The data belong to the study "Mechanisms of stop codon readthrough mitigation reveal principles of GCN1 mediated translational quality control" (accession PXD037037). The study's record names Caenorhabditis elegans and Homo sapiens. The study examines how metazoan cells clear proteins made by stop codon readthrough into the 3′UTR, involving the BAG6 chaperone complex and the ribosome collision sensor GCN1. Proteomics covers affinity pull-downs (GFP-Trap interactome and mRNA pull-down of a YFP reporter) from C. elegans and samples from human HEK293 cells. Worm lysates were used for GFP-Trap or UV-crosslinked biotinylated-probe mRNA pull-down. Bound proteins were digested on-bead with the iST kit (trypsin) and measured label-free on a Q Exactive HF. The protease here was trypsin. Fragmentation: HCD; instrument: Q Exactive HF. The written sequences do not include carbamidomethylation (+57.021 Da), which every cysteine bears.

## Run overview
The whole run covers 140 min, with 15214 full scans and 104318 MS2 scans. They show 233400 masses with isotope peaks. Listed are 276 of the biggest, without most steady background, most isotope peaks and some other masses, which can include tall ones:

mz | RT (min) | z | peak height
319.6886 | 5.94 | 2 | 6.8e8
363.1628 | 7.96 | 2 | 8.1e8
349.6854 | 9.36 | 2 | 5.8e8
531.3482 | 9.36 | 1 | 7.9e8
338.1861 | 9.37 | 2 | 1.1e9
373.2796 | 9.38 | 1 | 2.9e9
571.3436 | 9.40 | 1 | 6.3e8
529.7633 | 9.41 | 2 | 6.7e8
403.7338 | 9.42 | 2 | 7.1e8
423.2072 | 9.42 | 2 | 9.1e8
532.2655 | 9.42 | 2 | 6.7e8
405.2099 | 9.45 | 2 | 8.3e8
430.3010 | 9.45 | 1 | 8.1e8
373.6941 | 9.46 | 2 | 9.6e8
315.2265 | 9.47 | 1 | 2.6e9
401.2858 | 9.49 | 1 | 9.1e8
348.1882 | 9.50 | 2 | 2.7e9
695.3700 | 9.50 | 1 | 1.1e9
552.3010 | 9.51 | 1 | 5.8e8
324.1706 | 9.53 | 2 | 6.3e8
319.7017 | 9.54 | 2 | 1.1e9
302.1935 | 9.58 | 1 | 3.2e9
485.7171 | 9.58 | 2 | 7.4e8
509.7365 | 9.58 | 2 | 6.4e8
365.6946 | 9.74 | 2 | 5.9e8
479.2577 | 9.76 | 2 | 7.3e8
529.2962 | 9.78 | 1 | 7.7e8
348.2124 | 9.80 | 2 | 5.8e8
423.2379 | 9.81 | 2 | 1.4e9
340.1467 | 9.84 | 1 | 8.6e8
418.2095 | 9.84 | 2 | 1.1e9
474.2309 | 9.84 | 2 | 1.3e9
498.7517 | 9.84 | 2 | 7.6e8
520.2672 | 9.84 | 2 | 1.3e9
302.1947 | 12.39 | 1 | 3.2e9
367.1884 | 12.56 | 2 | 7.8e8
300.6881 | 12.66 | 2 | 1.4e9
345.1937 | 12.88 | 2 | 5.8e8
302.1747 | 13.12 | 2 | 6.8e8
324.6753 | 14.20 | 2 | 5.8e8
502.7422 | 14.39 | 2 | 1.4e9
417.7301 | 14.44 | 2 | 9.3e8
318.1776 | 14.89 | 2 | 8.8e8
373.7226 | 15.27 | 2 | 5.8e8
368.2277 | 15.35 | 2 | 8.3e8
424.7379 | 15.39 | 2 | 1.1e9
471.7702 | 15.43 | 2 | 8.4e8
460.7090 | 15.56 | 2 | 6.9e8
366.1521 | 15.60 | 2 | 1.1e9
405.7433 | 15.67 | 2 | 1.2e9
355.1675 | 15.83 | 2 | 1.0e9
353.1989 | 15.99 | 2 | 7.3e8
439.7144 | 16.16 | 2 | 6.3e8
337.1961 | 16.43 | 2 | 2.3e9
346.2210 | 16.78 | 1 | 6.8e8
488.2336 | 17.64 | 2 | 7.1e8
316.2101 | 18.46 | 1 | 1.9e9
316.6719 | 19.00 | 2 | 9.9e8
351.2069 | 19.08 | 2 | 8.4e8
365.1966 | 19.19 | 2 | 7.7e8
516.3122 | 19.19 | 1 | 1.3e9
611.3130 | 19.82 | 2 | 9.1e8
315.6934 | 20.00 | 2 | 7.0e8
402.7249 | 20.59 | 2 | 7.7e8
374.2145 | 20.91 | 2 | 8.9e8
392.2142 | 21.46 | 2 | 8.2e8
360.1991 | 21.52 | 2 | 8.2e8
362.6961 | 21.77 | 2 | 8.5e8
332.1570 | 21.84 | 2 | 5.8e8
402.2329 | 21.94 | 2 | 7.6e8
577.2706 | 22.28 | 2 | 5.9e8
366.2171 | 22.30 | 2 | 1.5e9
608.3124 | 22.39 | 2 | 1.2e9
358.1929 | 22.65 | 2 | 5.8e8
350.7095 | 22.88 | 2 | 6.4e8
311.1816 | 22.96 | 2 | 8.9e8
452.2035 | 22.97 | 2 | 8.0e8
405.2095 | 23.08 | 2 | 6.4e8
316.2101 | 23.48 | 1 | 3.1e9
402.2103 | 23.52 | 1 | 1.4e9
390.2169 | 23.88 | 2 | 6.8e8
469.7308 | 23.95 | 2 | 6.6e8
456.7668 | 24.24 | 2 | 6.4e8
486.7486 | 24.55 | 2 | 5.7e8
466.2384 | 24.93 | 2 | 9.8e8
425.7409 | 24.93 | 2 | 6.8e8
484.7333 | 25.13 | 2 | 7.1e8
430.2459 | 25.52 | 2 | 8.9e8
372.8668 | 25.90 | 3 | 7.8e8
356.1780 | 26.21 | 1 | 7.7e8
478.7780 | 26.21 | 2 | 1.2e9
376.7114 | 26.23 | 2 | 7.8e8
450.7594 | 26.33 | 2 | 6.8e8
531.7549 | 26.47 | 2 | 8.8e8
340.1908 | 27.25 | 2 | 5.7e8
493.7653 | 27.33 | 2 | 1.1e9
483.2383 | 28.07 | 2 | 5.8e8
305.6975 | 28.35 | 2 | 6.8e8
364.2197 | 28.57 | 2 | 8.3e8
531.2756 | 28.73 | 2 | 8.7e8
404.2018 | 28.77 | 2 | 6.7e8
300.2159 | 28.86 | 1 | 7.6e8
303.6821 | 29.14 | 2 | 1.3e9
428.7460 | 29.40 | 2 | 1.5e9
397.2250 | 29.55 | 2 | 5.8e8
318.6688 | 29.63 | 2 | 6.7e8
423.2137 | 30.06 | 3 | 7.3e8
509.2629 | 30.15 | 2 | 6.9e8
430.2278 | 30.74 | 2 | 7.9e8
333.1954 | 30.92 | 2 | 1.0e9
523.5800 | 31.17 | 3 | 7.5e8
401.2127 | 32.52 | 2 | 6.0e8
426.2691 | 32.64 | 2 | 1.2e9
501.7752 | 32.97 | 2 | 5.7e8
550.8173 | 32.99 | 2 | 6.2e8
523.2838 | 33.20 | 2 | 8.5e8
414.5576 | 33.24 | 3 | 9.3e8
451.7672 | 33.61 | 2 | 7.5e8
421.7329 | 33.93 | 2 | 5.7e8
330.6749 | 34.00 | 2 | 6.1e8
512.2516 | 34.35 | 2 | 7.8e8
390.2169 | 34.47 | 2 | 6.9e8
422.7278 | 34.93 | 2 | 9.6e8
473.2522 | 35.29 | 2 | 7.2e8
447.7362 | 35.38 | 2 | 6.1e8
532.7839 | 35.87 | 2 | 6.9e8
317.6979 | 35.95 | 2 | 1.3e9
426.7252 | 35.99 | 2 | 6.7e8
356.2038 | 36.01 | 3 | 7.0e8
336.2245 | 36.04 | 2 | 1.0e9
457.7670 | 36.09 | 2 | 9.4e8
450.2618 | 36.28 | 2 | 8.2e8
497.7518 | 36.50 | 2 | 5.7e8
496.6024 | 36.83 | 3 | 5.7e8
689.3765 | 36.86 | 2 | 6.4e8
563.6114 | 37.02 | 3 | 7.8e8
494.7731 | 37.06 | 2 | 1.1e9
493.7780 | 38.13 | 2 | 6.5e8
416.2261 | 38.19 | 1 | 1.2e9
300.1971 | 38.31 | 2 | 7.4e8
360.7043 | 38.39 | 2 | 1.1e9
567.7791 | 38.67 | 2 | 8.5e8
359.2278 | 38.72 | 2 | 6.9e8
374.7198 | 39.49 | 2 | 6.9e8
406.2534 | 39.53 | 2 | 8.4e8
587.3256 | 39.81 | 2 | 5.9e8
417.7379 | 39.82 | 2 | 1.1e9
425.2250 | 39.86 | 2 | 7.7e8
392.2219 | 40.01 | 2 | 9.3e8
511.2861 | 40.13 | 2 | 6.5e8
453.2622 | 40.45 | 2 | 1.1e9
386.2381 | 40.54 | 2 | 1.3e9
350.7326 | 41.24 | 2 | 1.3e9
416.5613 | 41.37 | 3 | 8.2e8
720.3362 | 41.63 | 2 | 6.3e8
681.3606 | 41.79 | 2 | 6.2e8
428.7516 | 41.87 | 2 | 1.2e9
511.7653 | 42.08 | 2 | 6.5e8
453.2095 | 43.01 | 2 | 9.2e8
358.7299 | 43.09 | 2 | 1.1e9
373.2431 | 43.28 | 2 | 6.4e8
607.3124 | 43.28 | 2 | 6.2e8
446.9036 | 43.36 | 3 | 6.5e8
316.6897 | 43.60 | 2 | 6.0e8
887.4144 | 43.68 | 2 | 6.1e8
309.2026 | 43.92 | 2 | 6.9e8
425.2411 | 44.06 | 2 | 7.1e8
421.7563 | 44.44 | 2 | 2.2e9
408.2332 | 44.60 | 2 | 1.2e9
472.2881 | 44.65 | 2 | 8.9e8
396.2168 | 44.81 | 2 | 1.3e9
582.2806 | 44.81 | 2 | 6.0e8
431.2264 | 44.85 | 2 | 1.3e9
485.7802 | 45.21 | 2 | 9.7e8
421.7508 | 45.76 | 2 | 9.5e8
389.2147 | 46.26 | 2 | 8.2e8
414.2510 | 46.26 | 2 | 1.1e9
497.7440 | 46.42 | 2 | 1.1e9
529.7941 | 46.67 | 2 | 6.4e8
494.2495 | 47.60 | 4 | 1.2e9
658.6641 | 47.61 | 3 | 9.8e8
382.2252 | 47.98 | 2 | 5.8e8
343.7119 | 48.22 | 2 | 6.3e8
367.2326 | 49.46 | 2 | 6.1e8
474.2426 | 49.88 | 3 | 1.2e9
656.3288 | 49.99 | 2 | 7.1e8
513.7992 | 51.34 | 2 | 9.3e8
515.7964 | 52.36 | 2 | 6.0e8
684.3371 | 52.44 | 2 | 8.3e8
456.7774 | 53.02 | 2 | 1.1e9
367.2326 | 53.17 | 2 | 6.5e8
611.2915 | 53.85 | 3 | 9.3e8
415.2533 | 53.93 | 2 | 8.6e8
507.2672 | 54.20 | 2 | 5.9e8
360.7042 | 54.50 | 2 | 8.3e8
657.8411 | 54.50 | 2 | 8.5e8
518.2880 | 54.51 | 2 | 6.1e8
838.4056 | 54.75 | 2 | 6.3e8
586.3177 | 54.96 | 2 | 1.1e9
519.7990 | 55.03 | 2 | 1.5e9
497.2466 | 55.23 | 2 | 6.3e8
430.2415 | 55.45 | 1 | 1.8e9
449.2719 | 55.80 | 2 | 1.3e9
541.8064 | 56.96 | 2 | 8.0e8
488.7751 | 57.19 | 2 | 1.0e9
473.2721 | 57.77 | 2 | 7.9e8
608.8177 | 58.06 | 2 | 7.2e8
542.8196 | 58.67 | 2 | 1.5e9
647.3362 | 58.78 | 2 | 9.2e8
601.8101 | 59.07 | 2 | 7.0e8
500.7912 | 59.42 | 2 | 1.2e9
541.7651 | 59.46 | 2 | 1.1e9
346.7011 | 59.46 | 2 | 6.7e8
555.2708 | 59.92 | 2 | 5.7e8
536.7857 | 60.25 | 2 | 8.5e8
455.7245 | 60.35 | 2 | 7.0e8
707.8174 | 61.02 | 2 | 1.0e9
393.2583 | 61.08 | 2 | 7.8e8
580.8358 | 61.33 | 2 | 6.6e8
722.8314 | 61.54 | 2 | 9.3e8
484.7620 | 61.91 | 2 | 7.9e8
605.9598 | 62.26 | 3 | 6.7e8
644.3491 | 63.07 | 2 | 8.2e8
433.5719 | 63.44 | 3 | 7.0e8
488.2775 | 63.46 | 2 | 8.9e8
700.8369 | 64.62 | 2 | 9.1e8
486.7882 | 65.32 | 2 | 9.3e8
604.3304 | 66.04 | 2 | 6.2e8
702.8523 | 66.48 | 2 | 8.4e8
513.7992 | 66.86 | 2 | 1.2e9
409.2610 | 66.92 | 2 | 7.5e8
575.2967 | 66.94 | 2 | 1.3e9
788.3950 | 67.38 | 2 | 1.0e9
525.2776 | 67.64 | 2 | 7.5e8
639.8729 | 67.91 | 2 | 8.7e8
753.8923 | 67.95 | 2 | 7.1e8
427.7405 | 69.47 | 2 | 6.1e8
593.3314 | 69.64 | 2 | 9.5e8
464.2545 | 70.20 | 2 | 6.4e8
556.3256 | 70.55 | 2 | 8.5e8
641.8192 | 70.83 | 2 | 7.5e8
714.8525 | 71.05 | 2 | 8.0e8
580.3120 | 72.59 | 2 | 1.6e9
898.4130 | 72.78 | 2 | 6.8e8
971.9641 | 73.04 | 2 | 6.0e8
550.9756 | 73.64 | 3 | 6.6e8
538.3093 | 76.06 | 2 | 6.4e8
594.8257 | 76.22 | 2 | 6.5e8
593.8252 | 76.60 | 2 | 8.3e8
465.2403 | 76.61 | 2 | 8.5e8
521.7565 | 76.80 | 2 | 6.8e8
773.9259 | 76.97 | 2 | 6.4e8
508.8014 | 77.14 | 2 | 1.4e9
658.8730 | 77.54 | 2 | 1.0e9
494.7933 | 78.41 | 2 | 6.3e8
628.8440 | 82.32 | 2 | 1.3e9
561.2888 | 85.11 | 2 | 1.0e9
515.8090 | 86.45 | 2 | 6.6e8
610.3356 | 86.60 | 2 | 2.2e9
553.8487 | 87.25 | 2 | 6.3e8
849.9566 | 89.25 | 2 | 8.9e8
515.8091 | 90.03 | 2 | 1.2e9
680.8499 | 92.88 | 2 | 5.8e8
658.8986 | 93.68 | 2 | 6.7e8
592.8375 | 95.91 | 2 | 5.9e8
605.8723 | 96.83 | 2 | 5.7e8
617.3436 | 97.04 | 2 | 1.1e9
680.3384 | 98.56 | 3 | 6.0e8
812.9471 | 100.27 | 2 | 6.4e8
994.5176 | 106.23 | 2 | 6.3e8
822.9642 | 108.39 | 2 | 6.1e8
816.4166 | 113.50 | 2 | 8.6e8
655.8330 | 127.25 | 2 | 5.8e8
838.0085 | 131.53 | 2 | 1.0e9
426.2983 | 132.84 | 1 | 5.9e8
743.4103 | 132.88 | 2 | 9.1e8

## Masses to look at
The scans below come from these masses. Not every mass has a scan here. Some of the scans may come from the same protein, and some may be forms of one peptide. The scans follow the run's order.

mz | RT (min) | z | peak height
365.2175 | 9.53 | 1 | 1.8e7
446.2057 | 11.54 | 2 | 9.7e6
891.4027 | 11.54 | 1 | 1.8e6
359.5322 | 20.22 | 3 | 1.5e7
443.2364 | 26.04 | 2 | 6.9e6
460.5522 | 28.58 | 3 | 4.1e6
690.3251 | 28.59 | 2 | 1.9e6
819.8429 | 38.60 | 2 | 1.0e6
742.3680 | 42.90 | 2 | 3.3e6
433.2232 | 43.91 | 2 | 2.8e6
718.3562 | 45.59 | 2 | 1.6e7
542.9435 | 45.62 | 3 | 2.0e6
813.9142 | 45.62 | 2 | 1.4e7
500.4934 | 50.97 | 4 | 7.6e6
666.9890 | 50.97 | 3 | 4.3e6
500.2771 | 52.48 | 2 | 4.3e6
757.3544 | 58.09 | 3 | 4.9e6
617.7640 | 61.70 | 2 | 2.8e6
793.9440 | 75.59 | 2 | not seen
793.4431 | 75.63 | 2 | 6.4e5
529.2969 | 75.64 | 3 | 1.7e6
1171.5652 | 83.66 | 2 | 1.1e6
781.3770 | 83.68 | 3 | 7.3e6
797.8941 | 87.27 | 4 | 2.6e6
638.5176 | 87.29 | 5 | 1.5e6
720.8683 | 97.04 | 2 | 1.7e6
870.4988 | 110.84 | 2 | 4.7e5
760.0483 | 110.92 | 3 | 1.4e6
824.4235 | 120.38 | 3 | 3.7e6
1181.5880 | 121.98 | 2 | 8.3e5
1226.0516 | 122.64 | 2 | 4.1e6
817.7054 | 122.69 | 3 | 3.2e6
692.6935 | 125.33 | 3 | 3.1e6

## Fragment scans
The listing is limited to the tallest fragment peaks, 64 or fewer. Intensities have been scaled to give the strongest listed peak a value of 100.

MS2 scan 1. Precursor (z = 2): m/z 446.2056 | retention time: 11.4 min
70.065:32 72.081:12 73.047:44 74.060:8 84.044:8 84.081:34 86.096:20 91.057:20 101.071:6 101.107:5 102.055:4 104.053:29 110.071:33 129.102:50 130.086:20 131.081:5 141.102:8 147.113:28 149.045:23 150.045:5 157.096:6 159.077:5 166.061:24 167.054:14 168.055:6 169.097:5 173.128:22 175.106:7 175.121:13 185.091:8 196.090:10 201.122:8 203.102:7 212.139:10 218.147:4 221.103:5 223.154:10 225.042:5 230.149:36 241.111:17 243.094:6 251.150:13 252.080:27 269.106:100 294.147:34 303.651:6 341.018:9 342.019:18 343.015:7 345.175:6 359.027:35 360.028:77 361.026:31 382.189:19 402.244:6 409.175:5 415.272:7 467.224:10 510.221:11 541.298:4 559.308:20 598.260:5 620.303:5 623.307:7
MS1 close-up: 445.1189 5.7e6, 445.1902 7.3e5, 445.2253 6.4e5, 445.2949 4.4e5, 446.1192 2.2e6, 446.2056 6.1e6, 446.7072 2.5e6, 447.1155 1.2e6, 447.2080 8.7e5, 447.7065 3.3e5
Assignments:
y1 +K 147.11
y2 +M(+15.99) 294.15
y3 +D 409.18
y4 +T 510.22
y5 +I 623.31
b2 +MH 269.11
b3 +I 382.19
b5 +TD 598.26
y1-H2O 129.10
y1-NH3 130.09
y2-CH4SO 230.15
y3-CH4SO 345.18
y5-CH4SO 559.31
a2 241.11
internal-HITD 467.22
imm(T) 74.06
imm(K-NH3) 84.08
imm(L/I) 86.10
imm(K) 101.11
imm(M) 104.05
imm(H) 110.07
Call: MHITDM(+15.99)K
Reliability: 99%
From: NADH dehydrogenase [ubiquinone] 1 alpha subcomplex subunit 9, mitochondrial (NDUFA9, Q16795, Homo sapiens)

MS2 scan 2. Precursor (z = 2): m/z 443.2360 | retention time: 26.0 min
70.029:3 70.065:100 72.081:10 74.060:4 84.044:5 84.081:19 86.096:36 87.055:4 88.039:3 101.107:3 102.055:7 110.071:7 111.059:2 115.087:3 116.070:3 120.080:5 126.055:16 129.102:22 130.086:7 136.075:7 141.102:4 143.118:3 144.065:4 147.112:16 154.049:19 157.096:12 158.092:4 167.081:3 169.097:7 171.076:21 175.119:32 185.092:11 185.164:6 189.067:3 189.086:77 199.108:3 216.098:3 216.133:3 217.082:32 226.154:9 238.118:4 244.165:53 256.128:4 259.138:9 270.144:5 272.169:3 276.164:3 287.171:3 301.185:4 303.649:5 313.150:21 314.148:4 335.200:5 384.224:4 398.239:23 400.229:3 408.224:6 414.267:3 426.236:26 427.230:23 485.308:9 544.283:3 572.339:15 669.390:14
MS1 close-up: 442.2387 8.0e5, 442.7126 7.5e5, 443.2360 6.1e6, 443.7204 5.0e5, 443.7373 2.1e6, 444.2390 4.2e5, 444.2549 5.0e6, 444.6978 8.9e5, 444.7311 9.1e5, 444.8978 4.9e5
Assignments:
y1 +K 147.11
y2 +P 244.17
y4 +GI 414.27
y5 +A 485.31
y6 +S 572.34
y7 +P 669.39
y7^2 335.20
b2 +SE 217.08
y1-H2O 129.10
y1-NH3 130.09
y2-H2O 226.15
a2 189.09
internal-PS-CO 157.10
internal-PS-H2O 167.08
internal-PS 185.09
internal-SAG 216.10
internal-PSA-H2O 238.12
internal-PSA 256.13
internal-PSAG 313.15
internal-PSAGI 426.24
imm(P) 70.07
imm(E-H2O) 84.04
imm(K-NH3) 84.08
imm(L/I) 86.10
imm(K) 101.11
imm(E) 102.06
Call: SEPSAGIPK
Reliability: 99%
From: Protein PRRC2C (PRRC2C, Q9Y520, Homo sapiens)

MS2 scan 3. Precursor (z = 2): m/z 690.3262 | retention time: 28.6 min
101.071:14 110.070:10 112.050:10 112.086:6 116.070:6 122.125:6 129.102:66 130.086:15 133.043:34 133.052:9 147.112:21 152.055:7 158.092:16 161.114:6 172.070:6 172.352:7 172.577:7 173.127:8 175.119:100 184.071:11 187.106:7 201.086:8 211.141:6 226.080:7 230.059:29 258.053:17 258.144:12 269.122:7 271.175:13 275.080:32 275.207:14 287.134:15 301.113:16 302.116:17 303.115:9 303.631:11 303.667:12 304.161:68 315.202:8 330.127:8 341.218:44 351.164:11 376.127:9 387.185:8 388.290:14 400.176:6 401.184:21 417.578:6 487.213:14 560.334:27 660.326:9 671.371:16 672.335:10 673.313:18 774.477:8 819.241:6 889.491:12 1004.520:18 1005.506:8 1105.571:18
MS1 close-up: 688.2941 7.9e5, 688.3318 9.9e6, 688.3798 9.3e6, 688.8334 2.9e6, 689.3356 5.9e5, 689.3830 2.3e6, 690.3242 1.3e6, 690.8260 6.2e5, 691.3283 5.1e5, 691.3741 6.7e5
Assignments:
y1 +K 147.11
y2 +K 275.21
y3 +L 388.29
y5 +GD 560.33
y7 +TI 774.48
y8 +D 889.49
y9 +D 1004.52
y10 +T 1105.57
b2 +CN 275.08
b3 +T 376.13
y1-H2O 129.10
y1-NH3 130.09
b2-NH3 258.05
a1 133.04
internal-DTIG 387.19
Call: CNTDDTIGDLKK
Reliability: 99%
From: Ubiquitin-like protein 5 (UBL5, Q9BZL1, Homo sapiens)

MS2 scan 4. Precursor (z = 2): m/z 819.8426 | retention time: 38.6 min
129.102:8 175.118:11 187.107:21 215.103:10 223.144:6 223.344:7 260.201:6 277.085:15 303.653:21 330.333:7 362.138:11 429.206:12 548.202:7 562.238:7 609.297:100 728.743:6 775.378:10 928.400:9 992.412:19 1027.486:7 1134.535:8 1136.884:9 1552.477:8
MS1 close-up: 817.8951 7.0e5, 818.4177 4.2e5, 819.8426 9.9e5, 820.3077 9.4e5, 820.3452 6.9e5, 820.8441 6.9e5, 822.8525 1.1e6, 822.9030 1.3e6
Assignments:
y8 992.41
b2 +DV 215.10
b3 +M(+15.99) 362.14
b5 +EG 548.20
y1-H2O 129.10
y9-CH4SO 1027.49
a2 187.11
Call: DVM(+15.99)EGVTVDDHMM(+15.99)K
Reliability: 45%
Other possibilities: DVM(+15.99)EGVTVDDHM(+15.99)MK (confidence 40%)
Same sequence; the site is what is uncertain.
From: DBIRD complex subunit ZNF326 (ZNF326, Q5BKZ1, Homo sapiens)

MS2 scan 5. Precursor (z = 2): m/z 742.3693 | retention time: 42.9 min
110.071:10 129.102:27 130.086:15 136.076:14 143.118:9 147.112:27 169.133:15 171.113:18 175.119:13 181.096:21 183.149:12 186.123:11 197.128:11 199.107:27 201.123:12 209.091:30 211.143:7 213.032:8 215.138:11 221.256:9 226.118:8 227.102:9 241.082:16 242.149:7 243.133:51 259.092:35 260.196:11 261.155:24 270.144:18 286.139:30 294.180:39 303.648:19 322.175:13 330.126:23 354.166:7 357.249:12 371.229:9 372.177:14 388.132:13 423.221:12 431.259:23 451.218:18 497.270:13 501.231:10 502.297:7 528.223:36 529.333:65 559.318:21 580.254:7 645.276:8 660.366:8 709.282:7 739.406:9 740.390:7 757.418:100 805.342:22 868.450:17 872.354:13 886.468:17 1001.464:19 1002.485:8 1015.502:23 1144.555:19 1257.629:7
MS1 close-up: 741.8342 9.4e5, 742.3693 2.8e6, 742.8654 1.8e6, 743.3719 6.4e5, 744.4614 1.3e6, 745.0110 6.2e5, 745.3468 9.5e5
Assignments:
y1 +K 147.11
y2 +N 261.16
y4 +GL 431.26
y5 +A 502.30
y6 +G 559.32
y7 +T 660.37
y8 +P 757.42
y9 +E 886.47
y10 +E 1015.50
y11 +E 1144.56
y12 +I 1257.63
b2 +EP 227.10
y1-H2O 129.10
y1-NH3 130.09
y8-H2O 739.41
y8-NH3 740.39
y9-H2O 868.45
b2-H2O 209.09
b3-H2O 322.18
b4-H2O 451.22
b5-H2O 580.25
a2 199.11
internal-AGL 242.15
internal-IEE-H2O 354.17
internal-IEE 372.18
internal-EEE 388.13
internal-PTGAGL 497.27
Call: EPIEEEPTGAGLNK
Reliability: 99%
From: Splicing regulator SDE2 (SDE2, Q6IQ49, Homo sapiens)

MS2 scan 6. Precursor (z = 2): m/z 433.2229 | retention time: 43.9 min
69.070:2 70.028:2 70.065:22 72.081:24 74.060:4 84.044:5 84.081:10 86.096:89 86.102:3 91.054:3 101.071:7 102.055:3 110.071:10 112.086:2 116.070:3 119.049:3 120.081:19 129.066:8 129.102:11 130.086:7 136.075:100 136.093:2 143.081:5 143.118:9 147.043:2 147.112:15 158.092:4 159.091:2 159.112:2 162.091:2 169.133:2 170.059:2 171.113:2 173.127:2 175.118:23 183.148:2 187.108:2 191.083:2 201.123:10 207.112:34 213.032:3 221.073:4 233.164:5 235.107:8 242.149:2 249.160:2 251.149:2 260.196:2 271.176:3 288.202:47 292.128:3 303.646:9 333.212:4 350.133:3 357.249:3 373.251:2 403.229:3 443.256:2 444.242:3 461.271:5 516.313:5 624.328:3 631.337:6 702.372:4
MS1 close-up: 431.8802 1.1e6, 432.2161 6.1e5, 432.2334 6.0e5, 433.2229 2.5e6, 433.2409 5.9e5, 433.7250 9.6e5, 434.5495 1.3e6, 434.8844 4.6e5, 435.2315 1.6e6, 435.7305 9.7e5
Assignments:
y1 +R 175.12
y2 +I 288.20
y3 +D 403.23
y4 +I 516.31
y5 +D 631.34
y6 +A 702.37
b2 +YA 235.11
b3 +D 350.13
y1-NH3 158.09
y2-NH3 271.18
a2 207.11
imm(L/I) 86.10
imm(R-NH3) 112.09
imm(Y) 136.08
Call: YADIDIR
Reliability: 99%
From: Kinase D-interacting substrate of 220 kDa (KIDINS220, Q9ULH0, Homo sapiens)

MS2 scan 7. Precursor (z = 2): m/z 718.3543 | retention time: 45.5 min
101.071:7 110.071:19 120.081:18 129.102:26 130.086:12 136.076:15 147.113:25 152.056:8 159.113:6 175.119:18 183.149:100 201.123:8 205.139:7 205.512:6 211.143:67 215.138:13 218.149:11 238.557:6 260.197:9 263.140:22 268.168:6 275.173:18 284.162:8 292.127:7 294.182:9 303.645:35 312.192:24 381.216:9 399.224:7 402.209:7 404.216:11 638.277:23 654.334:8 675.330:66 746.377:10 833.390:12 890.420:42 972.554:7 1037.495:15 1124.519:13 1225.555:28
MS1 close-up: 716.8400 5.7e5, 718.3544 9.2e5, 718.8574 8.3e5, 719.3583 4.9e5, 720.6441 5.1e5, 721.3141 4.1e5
Assignments:
y1 +K 147.11
y2 +A 218.15
y3 +G 275.17
y4 +E 404.22
y7 +PSS 675.33
y8 +A 746.38
y9 +S 833.39
y10 +G 890.42
y11 +F 1037.50
y12 +S 1124.52
y13 +T 1225.56
b2 +PL 211.14
b3 +T 312.19
b4 +S 399.22
y1-H2O 129.10
y1-NH3 130.09
y2-NH3 201.12
b3-H2O 294.18
b4-H2O 381.22
a2 183.15
internal-LT 215.14
internal-SFG 292.13
imm(F) 120.08
Call: PLTSFGSAPSSEGAK
Reliability: 99%
From: Protein PRRC2C (PRRC2C, Q9Y520, Homo sapiens)

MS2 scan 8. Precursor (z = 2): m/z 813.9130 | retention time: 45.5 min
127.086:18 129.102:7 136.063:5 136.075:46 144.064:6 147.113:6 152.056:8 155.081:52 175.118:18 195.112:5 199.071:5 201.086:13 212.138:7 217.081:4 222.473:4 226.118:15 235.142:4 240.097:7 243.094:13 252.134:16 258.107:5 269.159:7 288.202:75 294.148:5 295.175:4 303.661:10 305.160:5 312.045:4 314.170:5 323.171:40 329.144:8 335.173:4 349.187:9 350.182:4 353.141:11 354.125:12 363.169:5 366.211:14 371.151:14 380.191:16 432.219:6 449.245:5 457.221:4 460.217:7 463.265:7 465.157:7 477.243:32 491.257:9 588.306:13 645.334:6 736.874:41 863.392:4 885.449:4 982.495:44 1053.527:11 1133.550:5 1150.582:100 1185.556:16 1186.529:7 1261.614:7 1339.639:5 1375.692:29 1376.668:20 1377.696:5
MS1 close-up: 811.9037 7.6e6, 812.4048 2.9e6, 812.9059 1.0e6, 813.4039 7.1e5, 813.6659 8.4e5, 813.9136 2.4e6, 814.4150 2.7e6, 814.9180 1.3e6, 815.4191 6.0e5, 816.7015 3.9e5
Assignments:
y1 +R 175.12
y2 +L 288.20
y5 +GQD 588.31
y8 +APE 885.45
y9 +P 982.50
y10 +A 1053.53
y11 +P 1150.58
y13 +PQ 1375.69
y14^2 +P 736.87
b2 +PG 155.08
b3 +P 252.13
b4 +P 349.19
b5 +Q 477.24
b7 +PA 645.33
b14 1339.64
y11-NH3 1133.55
y12-NH3 1261.61
b5-NH3 460.22
a2 127.09
internal-PP 195.11
internal-PQ 226.12
internal-PPQ 323.17
internal-GPPQ 380.19
internal-PPQPA 491.26
Call: PGPPQPAPAPEGQDLR
Reliability: 99%
From: Nuclear envelope pore membrane protein POM 121C (POM121C, A8CG34, Homo sapiens)

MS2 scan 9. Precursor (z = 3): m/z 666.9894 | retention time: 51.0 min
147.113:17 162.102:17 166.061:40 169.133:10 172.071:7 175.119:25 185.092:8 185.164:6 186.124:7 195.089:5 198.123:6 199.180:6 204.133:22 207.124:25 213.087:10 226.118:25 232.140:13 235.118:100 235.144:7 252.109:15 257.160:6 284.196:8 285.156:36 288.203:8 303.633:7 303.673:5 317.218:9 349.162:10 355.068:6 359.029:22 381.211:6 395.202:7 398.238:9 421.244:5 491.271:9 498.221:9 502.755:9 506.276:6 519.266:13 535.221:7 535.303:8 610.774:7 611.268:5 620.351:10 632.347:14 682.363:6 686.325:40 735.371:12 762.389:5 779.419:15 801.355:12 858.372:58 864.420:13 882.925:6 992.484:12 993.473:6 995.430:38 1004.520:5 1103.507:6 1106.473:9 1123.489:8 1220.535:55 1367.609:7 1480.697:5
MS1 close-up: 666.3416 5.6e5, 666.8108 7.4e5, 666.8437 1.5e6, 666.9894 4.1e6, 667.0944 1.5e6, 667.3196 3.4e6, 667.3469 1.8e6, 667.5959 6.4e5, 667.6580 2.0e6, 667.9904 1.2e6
Assignments:
y1 +R 175.12
y2 +G 232.14
y3 +Y 395.20
y5 +YQ 686.33
y6 +D 801.36
y7 +G 858.37
y8 +H 995.43
y8^2 498.22
y9 +Q 1123.49
y10 +P 1220.54
y10^2 610.77
y11 +F 1367.61
y12 +L 1480.70
y15^2 +NGL 882.93
b2 +PH 235.12
b3 +N 349.16
b5 +GL 519.27
b6 +L 632.35
b7 +F 779.42
b9 +PQ 1004.52
y9-NH3 1106.47
b7-NH3 762.39
b7-H2O^2 381.21
a2 207.12
a5 491.27
internal-NG 172.07
internal-HG 195.09
internal-PQ-CO 198.12
internal-PQ 226.12
internal-HN 252.11
internal-GLL 284.20
internal-NGL 285.16
internal-NGLL 398.24
internal-PQHGD 535.22
Call: PHNGLLFPQHGDYQYGR
Reliability: 99%
From: Solute carrier family 35 member E1 (SLC35E1, Q96K37, Homo sapiens)

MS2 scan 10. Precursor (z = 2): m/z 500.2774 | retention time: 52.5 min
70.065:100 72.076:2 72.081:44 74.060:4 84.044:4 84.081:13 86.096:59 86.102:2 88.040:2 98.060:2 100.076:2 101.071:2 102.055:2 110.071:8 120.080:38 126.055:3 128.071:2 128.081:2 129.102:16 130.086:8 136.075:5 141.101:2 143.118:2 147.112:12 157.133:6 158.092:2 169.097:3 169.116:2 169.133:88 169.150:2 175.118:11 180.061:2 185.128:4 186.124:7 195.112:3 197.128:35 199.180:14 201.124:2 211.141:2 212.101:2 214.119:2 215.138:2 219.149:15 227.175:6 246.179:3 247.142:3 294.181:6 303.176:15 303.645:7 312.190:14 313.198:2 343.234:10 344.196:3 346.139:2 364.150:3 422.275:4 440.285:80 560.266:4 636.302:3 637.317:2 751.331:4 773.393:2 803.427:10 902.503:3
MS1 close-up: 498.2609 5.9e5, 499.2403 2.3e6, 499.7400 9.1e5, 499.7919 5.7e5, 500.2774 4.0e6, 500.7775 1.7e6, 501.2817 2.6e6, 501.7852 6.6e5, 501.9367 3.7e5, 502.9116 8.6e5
Assignments:
y1 +K 147.11
y2 +V 246.18
y3 +P 343.23
y4 +P 440.29
y7 +FTD 803.43
y8 +V 902.50
b2 +PV 197.13
b3 +F 344.20
b5 +TD 560.27
y1-H2O 129.10
y1-NH3 130.09
y4-H2O 422.28
a2 169.13
internal-PP 195.11
internal-VF-CO 219.15
internal-VF 247.14
internal-PPV 294.18
internal-FTD-H2O 346.14
internal-FTD 364.15
imm(P) 70.07
imm(V) 72.08
imm(T) 74.06
imm(K-NH3) 84.08
imm(D) 88.04
imm(F) 120.08
Call: PVFTDPPVK
Reliability: 99%
From: Peptidyl-prolyl cis-trans isomerase NIMA-interacting 4 (PIN4, Q9Y237, Homo sapiens)

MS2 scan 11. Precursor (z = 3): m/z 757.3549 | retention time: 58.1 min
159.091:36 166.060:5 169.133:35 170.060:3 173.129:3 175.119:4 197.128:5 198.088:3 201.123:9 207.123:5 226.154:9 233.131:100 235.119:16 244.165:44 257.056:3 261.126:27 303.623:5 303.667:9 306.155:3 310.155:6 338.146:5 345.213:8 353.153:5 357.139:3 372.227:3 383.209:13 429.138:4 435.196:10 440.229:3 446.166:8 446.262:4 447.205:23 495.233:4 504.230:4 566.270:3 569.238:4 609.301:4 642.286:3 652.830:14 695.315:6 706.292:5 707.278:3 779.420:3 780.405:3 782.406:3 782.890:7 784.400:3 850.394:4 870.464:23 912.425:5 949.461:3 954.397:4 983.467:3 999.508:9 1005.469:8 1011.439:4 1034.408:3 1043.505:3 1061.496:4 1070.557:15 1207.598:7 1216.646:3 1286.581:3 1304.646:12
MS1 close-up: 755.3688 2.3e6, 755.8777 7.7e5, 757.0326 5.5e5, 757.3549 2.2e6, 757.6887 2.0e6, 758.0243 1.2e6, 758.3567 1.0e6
Assignments:
y2 +PK 244.17
y3 +T 345.21
y4 +T 446.26
y8 870.46
y9 +E 999.51
y10 +A 1070.56
y11 +H 1207.60
y12 +P 1304.65
y12^2 652.83
y14^2 +PY 782.89
y17^2 +GSD 912.43
y18^2 +W 1005.47
b2 +M(+15.99)L 261.13
b3 +W 447.21
b4 +G 504.23
b6 +SD 706.29
y2-H2O 226.15
b2-CH4SO 197.13
b3-CH4SO 383.21
b4-CH4SO 440.23
b6-CH4SO 642.29
a2 233.13
internal-PH-CO 207.12
internal-PH 235.12
internal-PHA 306.16
internal-HAE 338.15
internal-GSDP 357.14
internal-PHAE 435.20
internal-WGSD 446.17
internal-PYPH 495.23
internal-PYPHA 566.27
internal-PYPHAE 695.32
imm(W) 159.09
Call: M(+15.99)LWGSDPYPHAEPQQATTPK
Reliability: 99%
From: Protein PRRC2C (PRRC2C, Q9Y520, Homo sapiens)

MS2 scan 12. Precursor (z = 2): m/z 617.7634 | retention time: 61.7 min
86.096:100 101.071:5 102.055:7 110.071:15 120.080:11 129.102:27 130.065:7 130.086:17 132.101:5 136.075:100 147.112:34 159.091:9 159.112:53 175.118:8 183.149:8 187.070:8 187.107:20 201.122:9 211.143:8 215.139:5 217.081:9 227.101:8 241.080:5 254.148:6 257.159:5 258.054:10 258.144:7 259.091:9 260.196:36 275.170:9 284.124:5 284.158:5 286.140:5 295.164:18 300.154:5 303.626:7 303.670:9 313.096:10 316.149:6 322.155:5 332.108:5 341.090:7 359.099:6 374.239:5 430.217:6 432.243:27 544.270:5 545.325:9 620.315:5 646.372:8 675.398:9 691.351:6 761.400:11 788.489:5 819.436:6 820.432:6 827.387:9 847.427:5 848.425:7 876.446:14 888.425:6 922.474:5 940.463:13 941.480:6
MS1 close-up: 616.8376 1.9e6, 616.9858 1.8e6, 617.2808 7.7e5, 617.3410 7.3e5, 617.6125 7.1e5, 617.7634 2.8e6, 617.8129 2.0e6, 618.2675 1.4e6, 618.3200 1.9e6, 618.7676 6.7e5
Assignments:
y1 +K 147.11
y2 +L 260.20
y4 +GD 432.24
y5 +I 545.33
y6 +T 646.37
y7 +D 761.40
b2 +CN(-17.03) 258.05
b3 +T 359.10
y1-H2O 129.10
y1-NH3 130.09
b3-H2O 341.09
internal-IGD 286.14
internal-TDD 332.11
imm(L/I) 86.10
Call: CN(-17.03)TDDTIGDLK
Reliability: 75%
From: Ubiquitin-like protein 5 (UBL5, Q9BZL1, Homo sapiens), if the peptide is right

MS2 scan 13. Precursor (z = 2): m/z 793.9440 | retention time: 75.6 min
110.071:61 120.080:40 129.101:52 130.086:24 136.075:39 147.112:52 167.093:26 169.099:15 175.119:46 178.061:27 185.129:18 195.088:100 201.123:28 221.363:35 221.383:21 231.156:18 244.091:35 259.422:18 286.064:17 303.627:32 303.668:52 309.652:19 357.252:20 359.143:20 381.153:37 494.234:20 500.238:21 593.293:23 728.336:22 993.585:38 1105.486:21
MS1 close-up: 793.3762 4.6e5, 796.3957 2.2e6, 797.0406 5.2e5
Assignments:
y1 +K 147.11
y9 993.59
b2 +GH 195.09
b4 +AD 381.15
b5 +I 494.23
b6 +V 593.29
y1-H2O 129.10
y1-NH3 130.09
y2-NH3 201.12
y5-NH3 500.24
a2 167.09
imm(H) 110.07
Call: GHADIVHLLLQNGAK with an M+1 precursor
Reliability: 85%
From: Kinase D-interacting substrate of 220 kDa (KIDINS220, Q9ULH0, Homo sapiens)

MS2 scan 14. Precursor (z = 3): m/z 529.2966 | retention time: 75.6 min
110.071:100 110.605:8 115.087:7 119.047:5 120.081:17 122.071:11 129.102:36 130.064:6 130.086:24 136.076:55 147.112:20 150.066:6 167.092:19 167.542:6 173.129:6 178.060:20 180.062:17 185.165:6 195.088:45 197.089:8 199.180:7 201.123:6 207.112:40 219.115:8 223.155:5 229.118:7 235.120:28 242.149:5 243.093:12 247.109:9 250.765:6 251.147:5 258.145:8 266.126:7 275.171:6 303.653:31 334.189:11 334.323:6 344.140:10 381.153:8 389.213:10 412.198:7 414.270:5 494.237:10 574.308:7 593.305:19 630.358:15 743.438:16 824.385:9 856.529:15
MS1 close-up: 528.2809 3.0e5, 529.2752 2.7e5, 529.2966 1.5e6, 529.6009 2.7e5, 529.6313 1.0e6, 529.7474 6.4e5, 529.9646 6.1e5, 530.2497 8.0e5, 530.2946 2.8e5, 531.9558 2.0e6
Assignments:
y1 +K 147.11
y3 +GA 275.17
y4 +N 389.21
y6 +LQ 630.36
y7 +L 743.44
y8 +L 856.53
b2 +GH 195.09
b3 +A 266.13
b4 +D 381.15
b5 +I 494.24
b6 +V 593.31
y1-H2O 129.10
y1-NH3 130.09
y2-NH3 201.12
y3-NH3 258.15
a2 167.09
internal-DI 229.12
internal-LQ 242.15
imm(H) 110.07
Call: GHADIVHLLLQNGAK
Reliability: 99%
From: Kinase D-interacting substrate of 220 kDa (KIDINS220, Q9ULH0, Homo sapiens)

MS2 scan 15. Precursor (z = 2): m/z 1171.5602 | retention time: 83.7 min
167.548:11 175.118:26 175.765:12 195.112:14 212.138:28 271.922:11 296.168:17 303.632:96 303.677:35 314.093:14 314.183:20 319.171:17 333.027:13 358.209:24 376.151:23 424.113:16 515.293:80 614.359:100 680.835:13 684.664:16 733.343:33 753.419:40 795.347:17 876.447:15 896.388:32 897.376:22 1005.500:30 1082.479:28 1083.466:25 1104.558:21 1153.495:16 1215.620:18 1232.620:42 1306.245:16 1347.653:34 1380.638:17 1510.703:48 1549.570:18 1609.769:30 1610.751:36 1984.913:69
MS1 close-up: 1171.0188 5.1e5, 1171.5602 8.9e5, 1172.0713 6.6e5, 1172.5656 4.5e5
Assignments:
y1 +R 175.12
y3 +GS 319.17
y5 +PV 515.29
y6 +V 614.36
y8 +FD 876.45
y9 +E 1005.50
y10 +V 1104.56
y11 +Q 1232.62
y12 +D 1347.65
y13 +Y 1510.70
y14 +V 1609.77
y17 +PYD 1984.91
b3 +KTQ 358.21
b6 +PYD 733.34
y11-NH3 1215.62
b2-H2O 212.14
internal-PYD 376.15
Call: KTQPYDVYDQVEFDVPVGSR
Reliability: 99%
From: NADH dehydrogenase [ubiquinone] iron-sulfur protein 2, mitochondrial (NDUFS2, O75306, Homo sapiens)

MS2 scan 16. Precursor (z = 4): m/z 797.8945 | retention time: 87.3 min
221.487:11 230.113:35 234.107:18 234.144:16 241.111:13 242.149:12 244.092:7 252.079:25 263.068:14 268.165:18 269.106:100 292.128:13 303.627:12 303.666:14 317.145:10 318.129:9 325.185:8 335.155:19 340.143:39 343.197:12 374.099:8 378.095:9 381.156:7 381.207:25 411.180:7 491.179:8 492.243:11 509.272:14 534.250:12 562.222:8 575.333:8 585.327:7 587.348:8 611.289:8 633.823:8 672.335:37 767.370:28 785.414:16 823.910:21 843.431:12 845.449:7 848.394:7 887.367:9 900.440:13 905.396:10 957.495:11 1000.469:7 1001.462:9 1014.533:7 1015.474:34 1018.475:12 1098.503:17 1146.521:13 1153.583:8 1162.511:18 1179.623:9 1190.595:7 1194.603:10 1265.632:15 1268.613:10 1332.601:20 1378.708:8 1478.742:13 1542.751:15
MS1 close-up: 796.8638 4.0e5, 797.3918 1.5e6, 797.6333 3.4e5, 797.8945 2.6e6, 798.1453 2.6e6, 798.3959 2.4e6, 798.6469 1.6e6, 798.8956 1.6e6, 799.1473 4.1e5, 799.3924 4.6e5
Assignments:
y2 +SK 234.14
y3 +F 381.21
y4 +Q 509.27
y5 +Y 672.34
y6 +I 785.41
y7 +D 900.44
y8 +D 1015.47
y9 +M(+15.99) 1162.51
y11 +GL 1332.60
y13 +PL 1542.75
y17^2 1018.48
b2 +MH 269.11
b3 +A 340.14
b4 +A 411.18
b7 +YIR 843.43
b11 1153.58
b14^2 +HQD 767.37
b15^2 +L 823.91
b18^2 +PLG 957.50
y4-NH3 492.24
y9-CH4SO 1098.50
y11-CH4SO 1268.61
y13-CH4SO 1478.74
a2 241.11
internal-QD 244.09
internal-M(+15.99)D 263.07
internal-PLG 268.17
internal-YQ 292.13
internal-M(+15.99)DD 378.10
internal-LM(+15.99)DD 491.18
Call: MHAAYIRPGGVHQDLPLGLM(+15.99)DDIYQFSK
Reliability: 99%
From: NADH dehydrogenase [ubiquinone] iron-sulfur protein 2, mitochondrial (NDUFS2, O75306, Homo sapiens)

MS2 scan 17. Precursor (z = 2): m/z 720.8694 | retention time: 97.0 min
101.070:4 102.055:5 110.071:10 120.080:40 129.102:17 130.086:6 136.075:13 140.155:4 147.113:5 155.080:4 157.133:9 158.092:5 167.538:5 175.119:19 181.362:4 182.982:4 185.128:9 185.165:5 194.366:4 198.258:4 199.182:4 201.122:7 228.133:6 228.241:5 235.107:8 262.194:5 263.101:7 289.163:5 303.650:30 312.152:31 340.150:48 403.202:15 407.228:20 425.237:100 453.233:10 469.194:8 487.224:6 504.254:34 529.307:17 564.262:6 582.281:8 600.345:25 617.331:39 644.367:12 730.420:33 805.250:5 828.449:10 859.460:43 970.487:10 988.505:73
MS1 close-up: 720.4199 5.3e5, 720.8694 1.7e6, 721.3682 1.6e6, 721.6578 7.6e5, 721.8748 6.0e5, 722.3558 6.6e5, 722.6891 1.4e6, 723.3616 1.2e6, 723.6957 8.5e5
Assignments:
y1 +R 175.12
y2 +N 289.16
y3 +N 403.20
y4 +T 504.25
y5 +L 617.33
y6 +L 730.42
y7 +E 859.46
y8 +E 988.51
b3 +LD(-18.01)E 340.15
b4 +L 453.23
b5 +E 582.28
y1-NH3 158.09
y4-NH3 487.22
y8-H2O 970.49
b5-H2O 564.26
a3 312.15
a4 425.24
internal-D(-18.01)ELE 469.19
imm(E) 102.06
Call: LD(-18.01)ELEELLTNNR
Reliability: 80%
Other possibilities: LDE(-18.01)LEELLTNNR (confidence 10%)
Same sequence; the site is what is uncertain.
From: NADH dehydrogenase [ubiquinone] iron-sulfur protein 2, mitochondrial (NDUFS2, O75306, Homo sapiens)

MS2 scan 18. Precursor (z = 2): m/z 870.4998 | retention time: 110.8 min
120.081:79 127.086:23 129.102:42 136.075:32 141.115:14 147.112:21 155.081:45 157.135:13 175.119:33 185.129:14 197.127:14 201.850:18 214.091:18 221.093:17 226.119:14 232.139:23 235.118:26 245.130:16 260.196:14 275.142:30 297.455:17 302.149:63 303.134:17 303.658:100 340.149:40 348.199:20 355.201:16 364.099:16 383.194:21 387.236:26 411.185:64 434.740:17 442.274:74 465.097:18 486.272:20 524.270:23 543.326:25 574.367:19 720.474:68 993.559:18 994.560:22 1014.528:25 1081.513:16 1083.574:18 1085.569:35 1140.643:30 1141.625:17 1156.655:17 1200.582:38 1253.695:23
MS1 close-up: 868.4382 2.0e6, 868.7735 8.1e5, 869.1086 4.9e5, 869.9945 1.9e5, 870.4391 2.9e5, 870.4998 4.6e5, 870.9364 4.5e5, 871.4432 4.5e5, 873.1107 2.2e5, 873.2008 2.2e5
Assignments:
y1 +K 147.11
y2 +I 260.20
y6 720.47
y10 1140.64
b2 +GP 155.08
b3 +F 302.15
b5 +IA 486.27
y1-H2O 129.10
a2 127.09
internal-PHI 348.20
internal-PHIII 574.37
imm(F) 120.08
Call: GPFIAIFASDPHIIIK with an M+1 precursor
Reliability: 99%
From: Kinase D-interacting substrate of 220 kDa (KIDINS220, Q9ULH0, Homo sapiens)

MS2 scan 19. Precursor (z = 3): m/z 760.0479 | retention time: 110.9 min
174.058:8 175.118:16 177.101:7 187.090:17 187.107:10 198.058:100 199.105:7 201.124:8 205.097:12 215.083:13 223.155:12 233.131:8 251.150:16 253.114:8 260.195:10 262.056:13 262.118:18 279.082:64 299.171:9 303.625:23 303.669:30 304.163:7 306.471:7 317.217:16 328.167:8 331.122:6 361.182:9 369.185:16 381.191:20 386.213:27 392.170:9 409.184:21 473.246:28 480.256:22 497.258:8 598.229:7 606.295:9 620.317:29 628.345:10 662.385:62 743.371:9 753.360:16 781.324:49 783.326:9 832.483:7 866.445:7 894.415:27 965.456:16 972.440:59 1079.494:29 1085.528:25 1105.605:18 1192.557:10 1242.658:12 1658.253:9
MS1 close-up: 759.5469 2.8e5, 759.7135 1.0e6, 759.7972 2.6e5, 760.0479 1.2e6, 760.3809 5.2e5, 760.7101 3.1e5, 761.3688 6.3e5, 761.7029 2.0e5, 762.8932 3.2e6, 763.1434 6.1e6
Assignments: no ion series assigned
Call: unassigned

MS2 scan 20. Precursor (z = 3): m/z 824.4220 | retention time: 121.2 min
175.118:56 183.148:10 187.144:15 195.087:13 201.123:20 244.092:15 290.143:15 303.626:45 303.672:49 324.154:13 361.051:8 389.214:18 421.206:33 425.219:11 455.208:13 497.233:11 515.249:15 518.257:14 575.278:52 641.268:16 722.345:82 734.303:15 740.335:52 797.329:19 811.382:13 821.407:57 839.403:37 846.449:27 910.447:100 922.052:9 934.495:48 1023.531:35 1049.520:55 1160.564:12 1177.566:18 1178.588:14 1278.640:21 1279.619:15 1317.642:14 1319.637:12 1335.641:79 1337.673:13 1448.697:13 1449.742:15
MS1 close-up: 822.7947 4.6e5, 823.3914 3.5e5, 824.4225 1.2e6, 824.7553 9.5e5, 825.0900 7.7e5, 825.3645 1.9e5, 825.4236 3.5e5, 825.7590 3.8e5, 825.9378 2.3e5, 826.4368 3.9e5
Assignments:
y1 +R 175.12
y2 +D 290.14
y3 +V 389.21
y4 +E 518.26
y5 +G 575.28
y6 +F 722.35
y7 +V 821.41
y8 +I 934.50
y9 +D 1049.52
y10 +Q 1177.57
y11 +T 1278.64
y12 +G 1335.64
b2 +GH 195.09
b4 +M(+15.99)L 455.21
b6 +AD 641.27
b7 +V 740.34
b8 +V 839.40
b9 +A 910.45
b10 +I 1023.53
y10-NH3 1160.56
y12-H2O 1317.64
b9-CH4SO 846.45
internal-QD 244.09
Call: GHM(+15.99)LADVVAIIGTQDIVFGEVDR
Reliability: 99%
From: NADH dehydrogenase [ubiquinone] iron-sulfur protein 2, mitochondrial (NDUFS2, O75306, Homo sapiens)

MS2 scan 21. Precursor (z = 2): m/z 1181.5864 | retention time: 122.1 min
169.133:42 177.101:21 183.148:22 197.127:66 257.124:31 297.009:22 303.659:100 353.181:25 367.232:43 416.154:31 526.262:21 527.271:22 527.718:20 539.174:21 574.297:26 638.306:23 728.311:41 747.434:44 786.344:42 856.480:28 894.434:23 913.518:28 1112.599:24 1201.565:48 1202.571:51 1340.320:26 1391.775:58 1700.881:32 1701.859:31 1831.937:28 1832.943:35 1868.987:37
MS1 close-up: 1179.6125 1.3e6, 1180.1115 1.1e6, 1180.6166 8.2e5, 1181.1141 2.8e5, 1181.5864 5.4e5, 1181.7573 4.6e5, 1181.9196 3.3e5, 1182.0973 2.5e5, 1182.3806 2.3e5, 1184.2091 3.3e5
Assignments: no ion series assigned
Call: not identified

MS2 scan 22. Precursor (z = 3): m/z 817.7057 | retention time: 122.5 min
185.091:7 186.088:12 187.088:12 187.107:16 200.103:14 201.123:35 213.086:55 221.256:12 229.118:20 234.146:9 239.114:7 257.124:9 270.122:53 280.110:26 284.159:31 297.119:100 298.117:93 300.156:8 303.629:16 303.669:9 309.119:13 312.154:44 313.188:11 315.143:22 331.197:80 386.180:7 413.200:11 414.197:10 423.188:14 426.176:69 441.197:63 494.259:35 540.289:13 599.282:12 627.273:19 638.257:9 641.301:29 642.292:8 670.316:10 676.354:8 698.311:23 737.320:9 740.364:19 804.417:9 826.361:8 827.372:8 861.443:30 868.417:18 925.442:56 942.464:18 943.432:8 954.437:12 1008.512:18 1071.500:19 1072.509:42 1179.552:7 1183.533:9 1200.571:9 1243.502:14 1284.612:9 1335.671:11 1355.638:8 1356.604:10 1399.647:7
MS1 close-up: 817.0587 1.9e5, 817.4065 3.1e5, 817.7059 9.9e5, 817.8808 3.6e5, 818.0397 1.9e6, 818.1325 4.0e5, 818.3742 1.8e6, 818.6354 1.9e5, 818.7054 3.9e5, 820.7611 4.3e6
Assignments:
y2 +SK 234.15
y3 +P 331.20
y4 +Y 494.26
y5 +M(+15.99) 641.30
y6 +V 740.36
y8 +GA 868.42
y9 +G 925.44
y10 +F 1072.51
y11 +Q 1200.57
y13 +AQ 1399.65
b2 +(-17.03)-QW 298.12
b3 +Q 426.18
b5 +PD 638.26
b6 +V 737.32
y3-H2O 313.19
y9-CH4SO 861.44
y10-CH4SO 1008.51
y11-NH3 1183.53
y13-CH4SO 1335.67
b2-H2O 280.11
a2 270.12
internal-PS 185.09
internal-GGA 186.09
internal-AQ 200.10
internal-VE-CO 201.12
internal-PD 213.09
internal-VE 229.12
internal-QQ 257.12
internal-PDV 312.15
internal-WQ 315.14
internal-WAQ 386.18
internal-PDVE 441.20
internal-PDVEW 627.27
internal-PDVEWA 698.31
Call: (-17.03)-QWQPDVEWAQQFGGAVM(+15.99)YPSK
Reliability: 99%
From: NADH dehydrogenase [ubiquinone] iron-sulfur protein 2, mitochondrial (NDUFS2, O75306, Homo sapiens)

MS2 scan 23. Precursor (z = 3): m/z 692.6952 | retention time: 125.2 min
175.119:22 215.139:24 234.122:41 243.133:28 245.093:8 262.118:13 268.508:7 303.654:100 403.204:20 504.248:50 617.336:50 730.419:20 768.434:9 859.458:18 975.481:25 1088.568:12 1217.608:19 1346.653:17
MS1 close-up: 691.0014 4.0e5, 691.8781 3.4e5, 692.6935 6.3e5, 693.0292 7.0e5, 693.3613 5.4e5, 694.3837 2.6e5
Assignments:
y1 +R 175.12
y3 +NN 403.20
y4 +T 504.25
y5 +L 617.34
y6 +L 730.42
y7 +E 859.46
b2 +NF 262.12
b8 975.48
b9 +L 1088.57
b10 +E 1217.61
b11 +E 1346.65
b2-NH3 245.09
a2 234.12
internal-LT 215.14
internal-EL 243.13
Call: NFSLRLDELEELLTNNR
Reliability: 99%
From: NADH dehydrogenase [ubiquinone] iron-sulfur protein 2, mitochondrial (NDUFS2, O75306, Homo sapiens)

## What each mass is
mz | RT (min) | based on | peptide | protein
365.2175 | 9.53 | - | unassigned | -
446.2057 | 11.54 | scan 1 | MHITDM(+15.99)K | NDUFA9
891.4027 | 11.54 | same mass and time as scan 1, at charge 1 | MHITDM(+15.99)K | NDUFA9
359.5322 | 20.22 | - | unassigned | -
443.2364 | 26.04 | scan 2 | SEPSAGIPK | PRRC2C
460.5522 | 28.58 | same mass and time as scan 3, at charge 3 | CNTDDTIGDLKK | UBL5
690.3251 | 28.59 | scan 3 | CNTDDTIGDLKK | UBL5
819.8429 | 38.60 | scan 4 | DVM(+15.99)EGVTVDDHMM(+15.99)K (site uncertain) | ZNF326
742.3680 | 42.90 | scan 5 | EPIEEEPTGAGLNK | SDE2
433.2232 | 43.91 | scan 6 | YADIDIR | KIDINS220
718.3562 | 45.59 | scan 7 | PLTSFGSAPSSEGAK | PRRC2C
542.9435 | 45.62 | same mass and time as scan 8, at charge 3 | PGPPQPAPAPEGQDLR | POM121C
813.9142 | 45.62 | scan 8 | PGPPQPAPAPEGQDLR | POM121C
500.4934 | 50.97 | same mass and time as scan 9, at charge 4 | PHNGLLFPQHGDYQYGR | SLC35E1
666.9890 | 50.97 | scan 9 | PHNGLLFPQHGDYQYGR | SLC35E1
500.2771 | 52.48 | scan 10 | PVFTDPPVK | PIN4
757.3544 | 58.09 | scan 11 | M(+15.99)LWGSDPYPHAEPQQATTPK | PRRC2C
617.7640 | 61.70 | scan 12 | CN(-17.03)TDDTIGDLK (uncertain) | UBL5, if the peptide is right
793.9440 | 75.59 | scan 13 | GHADIVHLLLQNGAK with an M+1 precursor | KIDINS220
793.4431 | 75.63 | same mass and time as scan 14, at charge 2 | GHADIVHLLLQNGAK | KIDINS220
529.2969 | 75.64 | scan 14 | GHADIVHLLLQNGAK | KIDINS220
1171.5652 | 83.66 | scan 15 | KTQPYDVYDQVEFDVPVGSR | NDUFS2
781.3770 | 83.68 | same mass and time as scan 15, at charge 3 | KTQPYDVYDQVEFDVPVGSR | NDUFS2
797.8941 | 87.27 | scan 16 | MHAAYIRPGGVHQDLPLGLM(+15.99)DDIYQFSK | NDUFS2
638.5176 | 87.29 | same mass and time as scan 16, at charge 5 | MHAAYIRPGGVHQDLPLGLM(+15.99)DDIYQFSK | NDUFS2
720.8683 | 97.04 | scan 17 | LD(-18.01)ELEELLTNNR (site uncertain) | NDUFS2
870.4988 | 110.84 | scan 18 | GPFIAIFASDPHIIIK with an M+1 precursor | KIDINS220
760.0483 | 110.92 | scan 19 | unassigned | -
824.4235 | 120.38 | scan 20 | GHM(+15.99)LADVVAIIGTQDIVFGEVDR | NDUFS2
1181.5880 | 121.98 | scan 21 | unassigned | -
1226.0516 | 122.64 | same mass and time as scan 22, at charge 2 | (-17.03)-QWQPDVEWAQQFGGAVM(+15.99)YPSK | NDUFS2
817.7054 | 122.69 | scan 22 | (-17.03)-QWQPDVEWAQQFGGAVM(+15.99)YPSK | NDUFS2
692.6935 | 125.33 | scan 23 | NFSLRLDELEELLTNNR | NDUFS2

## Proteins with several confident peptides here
- Scans 2, 7 and 11: 3 peptides of Protein PRRC2C (PRRC2C, Q9Y520, Homo sapiens). These scans cover residues 805-824, 940-948 and 2026-2040 of its 2896 residues.
- Scans 6, 13, 14 and 18: 3 peptides of Kinase D-interacting substrate of 220 kDa (KIDINS220, Q9ULH0, Homo sapiens). These scans cover residues 148-162, 292-298 and 798-813 of its 1771 residues.
- Scans 15, 16, 17, 20, 22 and 23: 6 peptides of NADH dehydrogenase [ubiquinone] iron-sulfur protein 2, mitochondrial (NDUFS2, O75306, Homo sapiens). These scans cover residues 36-56, 222-266, 304-323 and 441-463 of its 463 residues.